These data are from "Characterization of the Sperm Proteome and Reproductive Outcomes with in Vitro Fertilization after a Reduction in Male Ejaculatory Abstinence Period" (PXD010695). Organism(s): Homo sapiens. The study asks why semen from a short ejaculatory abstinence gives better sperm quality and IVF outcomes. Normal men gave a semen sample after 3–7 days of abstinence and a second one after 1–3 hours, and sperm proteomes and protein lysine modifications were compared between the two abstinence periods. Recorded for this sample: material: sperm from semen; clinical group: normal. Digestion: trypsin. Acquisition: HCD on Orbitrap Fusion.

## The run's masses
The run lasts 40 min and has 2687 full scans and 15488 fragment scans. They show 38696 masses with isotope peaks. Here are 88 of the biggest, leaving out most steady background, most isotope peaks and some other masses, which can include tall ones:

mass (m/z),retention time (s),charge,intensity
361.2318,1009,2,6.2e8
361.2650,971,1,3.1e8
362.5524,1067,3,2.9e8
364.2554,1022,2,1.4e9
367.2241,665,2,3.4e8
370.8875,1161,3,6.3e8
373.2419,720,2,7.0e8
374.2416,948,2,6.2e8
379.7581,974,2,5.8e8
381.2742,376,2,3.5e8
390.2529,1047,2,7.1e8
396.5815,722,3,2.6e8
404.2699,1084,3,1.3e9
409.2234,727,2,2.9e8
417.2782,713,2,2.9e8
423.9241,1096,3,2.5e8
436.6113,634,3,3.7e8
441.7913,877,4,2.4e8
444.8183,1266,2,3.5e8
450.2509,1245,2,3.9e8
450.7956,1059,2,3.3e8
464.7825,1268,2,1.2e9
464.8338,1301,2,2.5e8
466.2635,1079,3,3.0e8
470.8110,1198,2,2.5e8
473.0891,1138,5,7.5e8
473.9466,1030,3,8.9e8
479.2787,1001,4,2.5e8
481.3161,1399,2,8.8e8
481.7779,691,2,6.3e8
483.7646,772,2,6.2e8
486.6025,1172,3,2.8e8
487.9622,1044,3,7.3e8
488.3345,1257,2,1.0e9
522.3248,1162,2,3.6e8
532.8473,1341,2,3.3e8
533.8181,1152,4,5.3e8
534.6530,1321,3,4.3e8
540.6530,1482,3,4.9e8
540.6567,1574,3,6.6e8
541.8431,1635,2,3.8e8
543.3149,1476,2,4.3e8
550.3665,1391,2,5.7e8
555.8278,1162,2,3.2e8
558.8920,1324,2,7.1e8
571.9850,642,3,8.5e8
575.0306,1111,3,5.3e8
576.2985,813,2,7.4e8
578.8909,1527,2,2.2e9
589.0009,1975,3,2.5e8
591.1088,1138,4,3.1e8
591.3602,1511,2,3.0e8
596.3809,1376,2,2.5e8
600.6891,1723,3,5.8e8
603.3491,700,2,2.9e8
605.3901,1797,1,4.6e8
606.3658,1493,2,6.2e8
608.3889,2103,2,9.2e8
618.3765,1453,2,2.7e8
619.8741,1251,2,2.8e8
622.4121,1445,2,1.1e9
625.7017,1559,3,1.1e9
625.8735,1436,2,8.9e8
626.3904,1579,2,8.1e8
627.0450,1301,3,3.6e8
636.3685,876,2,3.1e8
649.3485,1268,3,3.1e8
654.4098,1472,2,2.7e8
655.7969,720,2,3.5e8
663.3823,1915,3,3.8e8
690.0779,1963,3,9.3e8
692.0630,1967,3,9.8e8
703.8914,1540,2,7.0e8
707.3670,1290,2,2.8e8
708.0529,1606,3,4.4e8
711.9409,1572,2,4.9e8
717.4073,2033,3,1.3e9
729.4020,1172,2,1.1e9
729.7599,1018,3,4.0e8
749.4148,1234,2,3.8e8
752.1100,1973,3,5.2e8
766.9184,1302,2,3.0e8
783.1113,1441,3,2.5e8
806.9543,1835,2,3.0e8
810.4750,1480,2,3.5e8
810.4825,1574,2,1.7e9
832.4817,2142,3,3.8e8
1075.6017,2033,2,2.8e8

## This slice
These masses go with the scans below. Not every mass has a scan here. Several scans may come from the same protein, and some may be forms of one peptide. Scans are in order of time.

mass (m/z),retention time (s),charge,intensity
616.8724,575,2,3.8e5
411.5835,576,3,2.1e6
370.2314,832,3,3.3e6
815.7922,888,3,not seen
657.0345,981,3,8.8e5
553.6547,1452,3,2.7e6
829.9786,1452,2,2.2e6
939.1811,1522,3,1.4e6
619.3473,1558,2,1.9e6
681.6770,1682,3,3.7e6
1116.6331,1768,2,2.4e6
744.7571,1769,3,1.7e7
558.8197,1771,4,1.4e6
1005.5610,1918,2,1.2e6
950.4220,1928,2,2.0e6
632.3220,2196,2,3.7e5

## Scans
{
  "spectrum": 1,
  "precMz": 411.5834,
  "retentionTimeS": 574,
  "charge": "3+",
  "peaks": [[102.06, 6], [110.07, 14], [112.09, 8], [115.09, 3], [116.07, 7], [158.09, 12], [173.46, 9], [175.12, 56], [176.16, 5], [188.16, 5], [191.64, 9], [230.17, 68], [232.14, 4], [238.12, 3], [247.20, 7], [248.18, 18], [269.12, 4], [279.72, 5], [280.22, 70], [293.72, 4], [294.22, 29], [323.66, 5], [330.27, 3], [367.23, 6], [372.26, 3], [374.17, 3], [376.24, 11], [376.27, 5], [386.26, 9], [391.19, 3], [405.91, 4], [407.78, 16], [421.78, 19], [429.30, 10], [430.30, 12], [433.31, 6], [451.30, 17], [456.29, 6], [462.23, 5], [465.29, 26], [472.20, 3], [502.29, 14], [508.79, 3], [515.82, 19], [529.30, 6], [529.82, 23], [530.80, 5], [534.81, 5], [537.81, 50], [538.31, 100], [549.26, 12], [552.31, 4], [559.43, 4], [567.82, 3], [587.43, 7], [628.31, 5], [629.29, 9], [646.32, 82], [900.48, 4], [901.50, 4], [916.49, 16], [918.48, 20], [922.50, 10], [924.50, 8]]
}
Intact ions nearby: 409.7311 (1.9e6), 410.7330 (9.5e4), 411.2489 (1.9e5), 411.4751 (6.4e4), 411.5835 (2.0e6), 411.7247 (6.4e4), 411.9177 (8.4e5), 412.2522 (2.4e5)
Assigned peaks: 175.12 -> y1; 391.19 -> y3; 462.23 -> y4; 549.26 -> y5; 646.32 -> y6; 323.66 -> y6²⁺; 587.43 -> b1; 294.22 -> b1²⁺; 386.26 -> b3²⁺; 421.78 -> b4²⁺; 465.29 -> b5²⁺; 529.82 -> b6²⁺; 158.09 -> y1-NH3; 374.17 -> y3-NH3; 628.31 -> y6-H2O; 629.29 -> y6-NH3; 456.29 -> b5-H2O²⁺; 559.43 -> a1; 472.20 -> PSASE internal; 102.06 -> imm(E); 112.09 -> imm(R-NH3); 230.17 -> whole tag
Matches:
1. [+229.1629]-K[+229.1629]PSASER - 99%
From: Pericentriolar material 1 protein (PCM1, Q15154)

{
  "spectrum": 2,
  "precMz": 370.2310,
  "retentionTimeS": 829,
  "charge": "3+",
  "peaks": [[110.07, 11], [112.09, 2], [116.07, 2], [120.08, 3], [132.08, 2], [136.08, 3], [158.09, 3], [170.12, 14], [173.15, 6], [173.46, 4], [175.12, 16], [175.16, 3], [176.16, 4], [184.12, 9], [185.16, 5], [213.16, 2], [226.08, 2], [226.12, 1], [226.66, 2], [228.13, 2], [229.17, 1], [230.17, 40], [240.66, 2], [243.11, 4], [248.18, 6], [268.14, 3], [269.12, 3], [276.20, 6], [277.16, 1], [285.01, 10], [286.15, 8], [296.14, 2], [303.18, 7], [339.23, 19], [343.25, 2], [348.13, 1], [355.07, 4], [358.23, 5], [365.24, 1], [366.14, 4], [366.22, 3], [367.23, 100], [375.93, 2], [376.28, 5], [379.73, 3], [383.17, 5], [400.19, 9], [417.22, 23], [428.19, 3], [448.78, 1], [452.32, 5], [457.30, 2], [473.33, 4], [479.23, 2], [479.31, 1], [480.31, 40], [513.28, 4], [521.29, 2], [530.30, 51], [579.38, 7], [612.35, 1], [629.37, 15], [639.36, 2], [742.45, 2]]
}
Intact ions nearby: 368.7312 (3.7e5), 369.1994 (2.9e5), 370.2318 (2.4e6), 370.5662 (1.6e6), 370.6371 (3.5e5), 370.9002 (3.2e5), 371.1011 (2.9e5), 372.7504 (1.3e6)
Assigned peaks: 175.12 -> y1; 303.18 -> y2; 417.22 -> y3; 530.30 -> y4; 629.37 -> y5; 742.45 -> y6; 367.23 -> b1; 184.12 -> b1²⁺; 480.31 -> b2; 240.66 -> b2²⁺; 579.38 -> b3; 158.09 -> y1-NH3; 286.15 -> y2-NH3; 400.19 -> y3-NH3; 513.28 -> y4-NH3; 612.35 -> y5-NH3; 339.23 -> a1; 452.32 -> a2; 185.16 -> LV-CO internal; 213.16 -> LV internal; 228.13 -> LN internal; 243.11 -> NQ internal; 110.07 -> imm(H); 112.09 -> imm(R-NH3); 230.17 -> whole tag
Matches:
1. [+229.1629]-HLVLNQR - 99%
From: Uncharacterized protein CFAP92 (CFAP92, Q9ULG3)

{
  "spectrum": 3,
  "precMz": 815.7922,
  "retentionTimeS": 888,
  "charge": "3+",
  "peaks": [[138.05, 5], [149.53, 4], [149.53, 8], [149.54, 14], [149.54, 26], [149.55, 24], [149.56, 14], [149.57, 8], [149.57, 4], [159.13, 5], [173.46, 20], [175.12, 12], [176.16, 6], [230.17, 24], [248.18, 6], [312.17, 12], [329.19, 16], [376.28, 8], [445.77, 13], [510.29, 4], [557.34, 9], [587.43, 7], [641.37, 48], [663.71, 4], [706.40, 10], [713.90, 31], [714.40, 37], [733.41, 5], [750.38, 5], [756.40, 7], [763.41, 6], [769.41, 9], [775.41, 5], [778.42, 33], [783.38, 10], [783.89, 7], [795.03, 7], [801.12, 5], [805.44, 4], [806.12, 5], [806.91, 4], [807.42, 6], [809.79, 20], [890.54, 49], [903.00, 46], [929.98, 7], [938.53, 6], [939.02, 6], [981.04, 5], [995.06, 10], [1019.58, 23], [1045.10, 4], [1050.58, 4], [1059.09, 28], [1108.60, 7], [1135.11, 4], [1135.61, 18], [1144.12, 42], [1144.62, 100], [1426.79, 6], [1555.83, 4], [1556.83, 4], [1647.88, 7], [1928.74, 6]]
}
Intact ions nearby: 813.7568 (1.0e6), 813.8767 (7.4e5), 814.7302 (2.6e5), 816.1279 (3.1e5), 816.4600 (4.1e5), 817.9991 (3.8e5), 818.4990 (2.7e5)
Assigned peaks: 175.12 -> y1; 329.19 -> y3; 641.37 -> y6; 756.40 -> y7; 557.34 -> y8²⁺; 1426.79 -> y11; 713.90 -> y11²⁺; 1555.83 -> y12; 778.42 -> y12²⁺; 929.98 -> y15²⁺; 587.43 -> b1; 890.54 -> b4; 445.77 -> b4²⁺; 1019.58 -> b5; 510.29 -> b5²⁺; 903.00 -> b10²⁺; 938.53 -> b11²⁺; 995.06 -> b12²⁺; 1059.09 -> b13²⁺; 312.17 -> y3-NH3; 769.41 -> y12-H2O²⁺; 1050.58 -> b13-NH3²⁺; 809.79 -> parent-H2O³⁺; 230.17 -> whole tag; 714.40 -> y11²⁺ isotope; 1556.83 -> y12 isotope
Matches:
1. [+229.1629]-K[+229.1629]STDEPSEK[+229.1629]DALQPGR - 99%
From: Fructose-1,6-bisphosphatase 1 (FBP1, P09467)

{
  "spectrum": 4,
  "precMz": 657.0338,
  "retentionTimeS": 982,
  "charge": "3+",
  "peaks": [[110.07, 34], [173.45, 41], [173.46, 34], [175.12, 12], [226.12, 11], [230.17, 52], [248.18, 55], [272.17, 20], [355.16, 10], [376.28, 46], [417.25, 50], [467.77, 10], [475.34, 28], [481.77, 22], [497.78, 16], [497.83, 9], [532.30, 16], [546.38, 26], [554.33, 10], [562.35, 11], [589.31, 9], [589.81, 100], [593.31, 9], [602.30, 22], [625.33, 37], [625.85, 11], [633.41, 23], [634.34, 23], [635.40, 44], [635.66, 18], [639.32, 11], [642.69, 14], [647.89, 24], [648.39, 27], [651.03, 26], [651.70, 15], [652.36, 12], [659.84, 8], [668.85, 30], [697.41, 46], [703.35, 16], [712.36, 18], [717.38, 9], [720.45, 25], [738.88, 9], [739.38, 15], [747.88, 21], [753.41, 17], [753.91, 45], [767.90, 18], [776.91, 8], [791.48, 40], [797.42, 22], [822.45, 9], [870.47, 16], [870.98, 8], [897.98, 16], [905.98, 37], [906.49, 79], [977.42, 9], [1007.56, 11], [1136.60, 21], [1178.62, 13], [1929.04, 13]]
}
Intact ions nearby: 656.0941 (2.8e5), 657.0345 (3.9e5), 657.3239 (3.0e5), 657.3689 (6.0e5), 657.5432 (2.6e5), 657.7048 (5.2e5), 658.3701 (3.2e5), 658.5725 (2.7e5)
Assigned peaks: 376.28 -> y1; 475.34 -> y2; 546.38 -> y3; 633.41 -> y4; 720.45 -> y5; 791.48 -> y6; 1007.56 -> y8; 1136.60 -> y9; 417.25 -> b3²⁺; 481.77 -> b4²⁺; 532.30 -> b5²⁺; 1178.62 -> b6; 589.81 -> b6²⁺; 625.33 -> b7²⁺; 668.85 -> b8²⁺; 712.36 -> b9²⁺; 747.88 -> b10²⁺; 797.42 -> b11²⁺; 659.84 -> b8-H2O²⁺; 703.35 -> b9-H2O²⁺; 738.88 -> b10-H2O²⁺; 651.03 -> parent-H2O³⁺; 230.17 -> whole tag; 739.38 -> b10-H2O²⁺ isotope
Matches:
1. [+229.1629]-K[+229.1629]MDETDASSAVK[+229.1629] - 99%
From: TAR DNA-binding protein 43 (TARDBP, Q13148)

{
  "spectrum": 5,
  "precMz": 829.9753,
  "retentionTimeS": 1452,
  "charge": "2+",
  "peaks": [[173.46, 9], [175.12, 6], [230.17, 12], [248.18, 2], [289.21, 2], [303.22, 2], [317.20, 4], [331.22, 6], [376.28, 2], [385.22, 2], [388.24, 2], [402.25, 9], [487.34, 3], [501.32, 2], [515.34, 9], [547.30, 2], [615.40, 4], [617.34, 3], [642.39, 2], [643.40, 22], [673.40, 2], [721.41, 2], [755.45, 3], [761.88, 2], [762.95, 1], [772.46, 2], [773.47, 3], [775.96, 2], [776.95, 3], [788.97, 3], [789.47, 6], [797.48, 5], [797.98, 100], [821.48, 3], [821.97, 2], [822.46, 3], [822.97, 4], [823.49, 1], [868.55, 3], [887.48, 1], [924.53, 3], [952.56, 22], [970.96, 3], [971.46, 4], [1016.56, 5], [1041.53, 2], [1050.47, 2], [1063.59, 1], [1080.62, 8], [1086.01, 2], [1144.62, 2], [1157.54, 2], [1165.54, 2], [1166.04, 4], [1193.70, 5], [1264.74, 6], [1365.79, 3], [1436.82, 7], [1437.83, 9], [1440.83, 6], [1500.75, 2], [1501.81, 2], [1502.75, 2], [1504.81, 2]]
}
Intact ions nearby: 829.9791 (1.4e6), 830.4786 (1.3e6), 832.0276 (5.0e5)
Assigned peaks: 175.12 -> y1; 673.40 -> y6; 772.46 -> y7; 1016.56 -> y9; 331.22 -> b1; 402.25 -> b2; 515.34 -> b3; 643.40 -> b4; 887.48 -> b6; 1144.62 -> b9; 385.22 -> y3-NH3; 952.56 -> y9-CH4SO; 1080.62 -> y10-CH4SO; 1193.70 -> y11-CH4SO; 1264.74 -> y12-CH4SO; 823.49 -> b6-CH4SO; 303.22 -> a1; 487.34 -> a3; 615.40 -> a4; 797.98 -> parent-CH4SO²⁺; 230.17 -> whole tag
Matches:
1. [+229.1629]-TALQPM[+15.9949]VSALNIR - 99%
From: Uromodulin (UMOD, P07911)

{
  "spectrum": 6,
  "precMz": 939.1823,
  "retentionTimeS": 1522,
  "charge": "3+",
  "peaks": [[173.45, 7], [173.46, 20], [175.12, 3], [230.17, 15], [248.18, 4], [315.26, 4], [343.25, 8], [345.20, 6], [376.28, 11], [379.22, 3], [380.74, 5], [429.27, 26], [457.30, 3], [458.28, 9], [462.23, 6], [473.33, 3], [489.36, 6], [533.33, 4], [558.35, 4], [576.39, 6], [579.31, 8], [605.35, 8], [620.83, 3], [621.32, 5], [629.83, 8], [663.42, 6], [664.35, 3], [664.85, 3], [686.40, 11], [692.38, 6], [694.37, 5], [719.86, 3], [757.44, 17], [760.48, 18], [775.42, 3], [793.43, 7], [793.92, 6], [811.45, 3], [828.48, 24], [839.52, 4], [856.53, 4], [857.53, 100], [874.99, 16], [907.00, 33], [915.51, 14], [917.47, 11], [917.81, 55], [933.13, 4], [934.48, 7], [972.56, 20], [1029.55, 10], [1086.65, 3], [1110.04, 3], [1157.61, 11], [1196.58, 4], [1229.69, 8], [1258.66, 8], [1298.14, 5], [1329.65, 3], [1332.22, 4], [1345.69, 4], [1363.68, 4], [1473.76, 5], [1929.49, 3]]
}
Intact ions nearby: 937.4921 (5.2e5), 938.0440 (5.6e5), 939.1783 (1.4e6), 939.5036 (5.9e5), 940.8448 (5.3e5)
Assigned peaks: 376.28 -> y1; 489.36 -> y2; 576.39 -> y3; 663.42 -> y4; 760.48 -> y5; 380.74 -> y5²⁺; 857.53 -> y6; 429.27 -> y6²⁺; 972.56 -> y7; 1229.69 -> y10; 343.25 -> b1; 457.30 -> b2; 558.35 -> b3; 686.40 -> b4; 757.44 -> b5; 828.48 -> b6; 915.51 -> b7; 1029.55 -> b8; 1157.61 -> b9; 1258.66 -> b10; 1345.69 -> b11; 1473.76 -> b12; 839.52 -> y6-H2O; 811.45 -> b6-NH3; 315.26 -> a1; 230.17 -> whole tag
Matches:
1. [+229.1629]-LNTQAASNQTSQLGSIDPPSSLK[+229.1629] - 99%
From: Protein TNT (C16orf82, Q7Z2V1)

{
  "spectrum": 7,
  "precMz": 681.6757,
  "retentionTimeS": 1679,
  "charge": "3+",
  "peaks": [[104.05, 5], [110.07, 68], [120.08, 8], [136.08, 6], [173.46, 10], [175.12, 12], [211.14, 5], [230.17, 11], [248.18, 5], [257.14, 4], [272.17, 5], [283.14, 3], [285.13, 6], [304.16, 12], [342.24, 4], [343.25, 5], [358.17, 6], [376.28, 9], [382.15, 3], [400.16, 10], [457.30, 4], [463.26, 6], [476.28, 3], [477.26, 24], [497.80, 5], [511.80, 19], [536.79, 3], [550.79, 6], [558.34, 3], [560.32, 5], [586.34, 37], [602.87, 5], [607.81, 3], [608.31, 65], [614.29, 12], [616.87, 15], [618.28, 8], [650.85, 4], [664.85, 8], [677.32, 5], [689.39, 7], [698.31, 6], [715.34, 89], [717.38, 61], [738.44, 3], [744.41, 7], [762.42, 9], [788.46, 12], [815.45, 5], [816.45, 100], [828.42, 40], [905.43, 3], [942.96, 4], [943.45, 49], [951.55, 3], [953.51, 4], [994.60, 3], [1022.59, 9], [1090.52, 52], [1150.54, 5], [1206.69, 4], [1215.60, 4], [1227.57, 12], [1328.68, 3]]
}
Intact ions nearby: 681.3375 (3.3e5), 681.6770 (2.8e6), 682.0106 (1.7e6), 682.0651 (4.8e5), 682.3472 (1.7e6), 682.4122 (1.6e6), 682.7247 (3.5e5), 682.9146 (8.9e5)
Assigned peaks: 175.12 -> y1; 304.16 -> y2; 618.28 -> y5; 715.34 -> y6; 358.17 -> y6²⁺; 828.42 -> y7; 943.45 -> y8; 1090.52 -> y9; 1227.57 -> y10; 614.29 -> y10²⁺; 343.25 -> b1; 457.30 -> b2; 586.34 -> b3; 717.38 -> b4; 816.45 -> b5; 953.51 -> b6; 477.26 -> b6²⁺; 550.79 -> b7²⁺; 1215.60 -> b8; 608.31 -> b8²⁺; 1328.68 -> b9; 664.85 -> b9²⁺; 698.31 -> y6-NH3; 558.34 -> a3; 689.39 -> a4; 788.46 -> a5; 211.14 -> LP internal; 257.14 -> HF-CO internal; 283.14 -> PGQ internal; 285.13 -> HF internal; 400.16 -> HFD internal; 104.05 -> imm(M); 110.07 -> imm(H); 120.08 -> imm(F); 230.17 -> whole tag
Matches:
1. [+229.1629]-INEMVHFDLPGQEER - 99%
From: ATPase family AAA domain-containing protein 3A (ATAD3A, Q9NVI7)

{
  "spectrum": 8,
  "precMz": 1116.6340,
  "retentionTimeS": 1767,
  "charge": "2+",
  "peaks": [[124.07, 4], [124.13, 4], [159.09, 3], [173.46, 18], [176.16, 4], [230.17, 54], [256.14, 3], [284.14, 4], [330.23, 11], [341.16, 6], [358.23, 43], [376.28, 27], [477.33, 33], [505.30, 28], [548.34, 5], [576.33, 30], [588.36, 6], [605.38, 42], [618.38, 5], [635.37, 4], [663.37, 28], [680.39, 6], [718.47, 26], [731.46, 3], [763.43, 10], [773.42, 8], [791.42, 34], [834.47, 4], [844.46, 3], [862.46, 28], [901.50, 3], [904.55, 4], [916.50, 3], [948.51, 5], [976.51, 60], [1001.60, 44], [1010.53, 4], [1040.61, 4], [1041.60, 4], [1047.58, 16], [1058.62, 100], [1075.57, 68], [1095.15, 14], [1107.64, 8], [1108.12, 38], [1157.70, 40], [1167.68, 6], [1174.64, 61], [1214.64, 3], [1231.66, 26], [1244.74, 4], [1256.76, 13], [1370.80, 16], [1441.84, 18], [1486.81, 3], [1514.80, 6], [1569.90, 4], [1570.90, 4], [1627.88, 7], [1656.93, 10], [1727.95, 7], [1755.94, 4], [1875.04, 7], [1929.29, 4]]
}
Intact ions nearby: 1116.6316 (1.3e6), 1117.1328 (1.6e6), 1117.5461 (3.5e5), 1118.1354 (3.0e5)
Assigned peaks: 376.28 -> y1; 477.33 -> y2; 605.38 -> y3; 718.47 -> y4; 904.55 -> y5; 1001.60 -> y6; 1058.62 -> y7; 1157.70 -> y8; 1256.76 -> y9; 1370.80 -> y10; 1441.84 -> y11; 1569.90 -> y12; 1656.93 -> y13; 1727.95 -> y14; 1875.04 -> y15; 358.23 -> b1; 505.30 -> b2; 576.33 -> b3; 663.37 -> b4; 791.42 -> b5; 862.46 -> b6; 976.51 -> b7; 1075.57 -> b8; 1174.64 -> b9; 1231.66 -> b10; 1514.80 -> b12; 1627.88 -> b13; 1755.94 -> b14; 588.36 -> y3-NH3; 1040.61 -> y7-H2O; 1041.60 -> y7-NH3; 773.42 -> b5-H2O; 1214.64 -> b10-NH3; 330.23 -> a1; 548.34 -> a3; 635.37 -> a4; 763.43 -> a5; 834.47 -> a6; 948.51 -> a7; 1047.58 -> a8; 1486.81 -> a12; 1107.64 -> parent-H2O²⁺; 1108.12 -> parent-NH3²⁺; 256.14 -> PW-CO internal; 284.14 -> PW internal; 341.16 -> GPW internal; 159.09 -> imm(W); 230.17 -> whole tag; 1570.90 -> y12 isotope
Matches:
1. [+229.1629]-QFASQANVVGPWIQTK[+229.1629] - 99%
From: Alpha-actinin-4 (ACTN4, O43707)

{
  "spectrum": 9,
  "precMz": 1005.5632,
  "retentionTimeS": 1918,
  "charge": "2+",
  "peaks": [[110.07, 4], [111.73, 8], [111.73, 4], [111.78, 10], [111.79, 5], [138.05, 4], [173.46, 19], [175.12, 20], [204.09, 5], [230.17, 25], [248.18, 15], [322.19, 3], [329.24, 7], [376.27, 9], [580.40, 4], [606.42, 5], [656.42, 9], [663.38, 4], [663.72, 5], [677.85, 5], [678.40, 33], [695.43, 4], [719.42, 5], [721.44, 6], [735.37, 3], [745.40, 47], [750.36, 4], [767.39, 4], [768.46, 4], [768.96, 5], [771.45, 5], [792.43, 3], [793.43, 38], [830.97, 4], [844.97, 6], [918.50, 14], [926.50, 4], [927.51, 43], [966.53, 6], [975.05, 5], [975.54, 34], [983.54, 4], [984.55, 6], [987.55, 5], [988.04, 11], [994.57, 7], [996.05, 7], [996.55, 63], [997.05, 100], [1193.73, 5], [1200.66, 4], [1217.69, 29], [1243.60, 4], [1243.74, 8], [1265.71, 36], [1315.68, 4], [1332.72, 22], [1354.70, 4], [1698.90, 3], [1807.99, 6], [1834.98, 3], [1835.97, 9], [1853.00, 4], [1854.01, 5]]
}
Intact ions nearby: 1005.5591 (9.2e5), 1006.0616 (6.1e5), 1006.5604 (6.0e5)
Assigned peaks: 175.12 -> y1; 322.19 -> y2; 745.40 -> y5; 1217.69 -> y7; 1332.72 -> y8; 735.37 -> y9²⁺; 329.24 -> b1; 678.40 -> b4; 793.43 -> b5; 1265.71 -> b7; 844.97 -> b10²⁺; 918.50 -> b11²⁺; 1200.66 -> y7-NH3; 1315.68 -> y8-NH3; 996.55 -> parent-H2O²⁺; 997.05 -> parent-NH3²⁺; 230.17 -> whole tag
Matches:
1. [+229.1629]-VVLDDK[+229.1629]DYFLFR plus a sodium ion in place of a proton (+21.982 Da), site not determined - 90%
From: 10 kDa heat shock protein, mitochondrial (HSPE1, P61604)

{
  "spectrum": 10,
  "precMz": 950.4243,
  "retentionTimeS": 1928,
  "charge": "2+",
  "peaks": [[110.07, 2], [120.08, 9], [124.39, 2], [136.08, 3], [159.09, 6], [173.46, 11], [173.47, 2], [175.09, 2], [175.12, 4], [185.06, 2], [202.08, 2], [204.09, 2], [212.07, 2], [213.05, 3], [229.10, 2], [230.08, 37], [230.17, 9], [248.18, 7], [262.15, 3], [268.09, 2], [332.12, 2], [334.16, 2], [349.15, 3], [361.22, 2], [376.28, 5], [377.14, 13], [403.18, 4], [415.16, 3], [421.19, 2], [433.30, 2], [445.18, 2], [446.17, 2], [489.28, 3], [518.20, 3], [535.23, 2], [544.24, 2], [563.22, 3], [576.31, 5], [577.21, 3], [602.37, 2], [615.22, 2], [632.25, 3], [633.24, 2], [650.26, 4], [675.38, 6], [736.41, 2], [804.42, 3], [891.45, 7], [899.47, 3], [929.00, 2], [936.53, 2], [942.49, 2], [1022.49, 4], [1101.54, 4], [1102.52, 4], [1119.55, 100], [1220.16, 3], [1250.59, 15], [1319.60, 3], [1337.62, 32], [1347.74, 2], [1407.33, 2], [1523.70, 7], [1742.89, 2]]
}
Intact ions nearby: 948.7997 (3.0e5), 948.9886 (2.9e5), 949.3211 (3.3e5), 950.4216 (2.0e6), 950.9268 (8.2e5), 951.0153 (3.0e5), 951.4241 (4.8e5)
Assigned peaks: 175.12 -> y1; 262.15 -> y2; 361.22 -> y3; 489.28 -> y4; 576.31 -> y5; 675.38 -> y6; 804.42 -> y7; 891.45 -> y8; 1022.49 -> y9; 1119.55 -> y10; 1250.59 -> y11; 1337.62 -> y12; 1523.70 -> y13; 230.08 -> b2; 377.14 -> b3; 563.22 -> b4; 650.26 -> b5; 1101.54 -> y10-H2O; 1102.52 -> y10-NH3; 1319.60 -> y12-H2O; 212.07 -> b2-H2O; 213.05 -> b2-NH3; 632.25 -> b5-H2O; 202.08 -> a2; 349.15 -> a3; 535.23 -> a4; 229.10 -> MP internal; 334.16 -> FW internal; 403.18 -> FWS-H2O internal; 421.19 -> FWS internal; 445.18 -> PMSE internal; 544.24 -> PMSEV internal; 120.08 -> imm(F); 159.09 -> imm(W)
Matches:
1. DNFWSMPMSEVSQVSR - 99%
From: Sperm microtubule associated protein 2 (SPMAP2, Q9P2T0)

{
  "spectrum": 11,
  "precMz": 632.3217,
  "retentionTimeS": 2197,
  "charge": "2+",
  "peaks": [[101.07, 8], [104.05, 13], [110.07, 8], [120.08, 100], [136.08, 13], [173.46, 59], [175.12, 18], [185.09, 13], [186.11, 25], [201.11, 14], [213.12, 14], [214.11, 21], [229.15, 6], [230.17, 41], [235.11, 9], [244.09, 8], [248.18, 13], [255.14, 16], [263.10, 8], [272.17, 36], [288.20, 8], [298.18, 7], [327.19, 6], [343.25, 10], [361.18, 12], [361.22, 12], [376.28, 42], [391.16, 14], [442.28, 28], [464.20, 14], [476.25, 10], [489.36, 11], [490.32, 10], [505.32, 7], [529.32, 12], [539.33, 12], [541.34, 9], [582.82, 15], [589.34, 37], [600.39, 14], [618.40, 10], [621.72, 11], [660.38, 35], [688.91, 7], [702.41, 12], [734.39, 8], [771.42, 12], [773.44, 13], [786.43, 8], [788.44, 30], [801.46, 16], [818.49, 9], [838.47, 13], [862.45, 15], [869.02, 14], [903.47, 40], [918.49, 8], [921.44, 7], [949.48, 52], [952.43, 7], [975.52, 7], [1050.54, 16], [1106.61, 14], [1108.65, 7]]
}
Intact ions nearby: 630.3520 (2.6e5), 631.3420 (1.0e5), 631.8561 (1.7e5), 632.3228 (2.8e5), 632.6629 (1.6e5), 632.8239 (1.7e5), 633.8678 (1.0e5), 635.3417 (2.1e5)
Assigned peaks: -
Matches: unassigned

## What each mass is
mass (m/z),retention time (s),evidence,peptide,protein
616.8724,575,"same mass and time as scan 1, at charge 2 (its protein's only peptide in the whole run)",[+229.1629]-K[+229.1629]PSASER,PCM1 (rests on one peptide)
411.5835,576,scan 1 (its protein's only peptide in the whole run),[+229.1629]-K[+229.1629]PSASER,PCM1 (rests on one peptide)
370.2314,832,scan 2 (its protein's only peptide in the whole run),[+229.1629]-HLVLNQR,CFAP92 (rests on one peptide)
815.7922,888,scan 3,[+229.1629]-K[+229.1629]STDEPSEK[+229.1629]DALQPGR,FBP1
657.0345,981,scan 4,[+229.1629]-K[+229.1629]MDETDASSAVK[+229.1629],TARDBP
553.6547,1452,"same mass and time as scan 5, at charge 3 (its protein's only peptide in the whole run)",[+229.1629]-TALQPM[+15.9949]VSALNIR,UMOD (rests on one peptide)
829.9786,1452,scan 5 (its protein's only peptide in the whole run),[+229.1629]-TALQPM[+15.9949]VSALNIR,UMOD (rests on one peptide)
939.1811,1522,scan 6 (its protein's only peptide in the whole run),[+229.1629]-LNTQAASNQTSQLGSIDPPSSLK[+229.1629],C16orf82 (rests on one peptide)
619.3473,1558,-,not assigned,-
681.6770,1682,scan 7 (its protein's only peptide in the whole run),[+229.1629]-INEMVHFDLPGQEER,ATAD3A (rests on one peptide)
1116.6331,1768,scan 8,[+229.1629]-QFASQANVVGPWIQTK[+229.1629],ACTN4
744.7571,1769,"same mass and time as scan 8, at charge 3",[+229.1629]-QFASQANVVGPWIQTK[+229.1629],ACTN4
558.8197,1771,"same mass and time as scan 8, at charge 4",[+229.1629]-QFASQANVVGPWIQTK[+229.1629],ACTN4
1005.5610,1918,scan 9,"[+229.1629]-VVLDDK[+229.1629]DYFLFR, carrying a sodium ion in place of a proton (+21.982 Da) at an undetermined site",HSPE1
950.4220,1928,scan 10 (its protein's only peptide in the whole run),DNFWSMPMSEVSQVSR,SPMAP2 (rests on one peptide)
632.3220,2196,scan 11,not assigned,-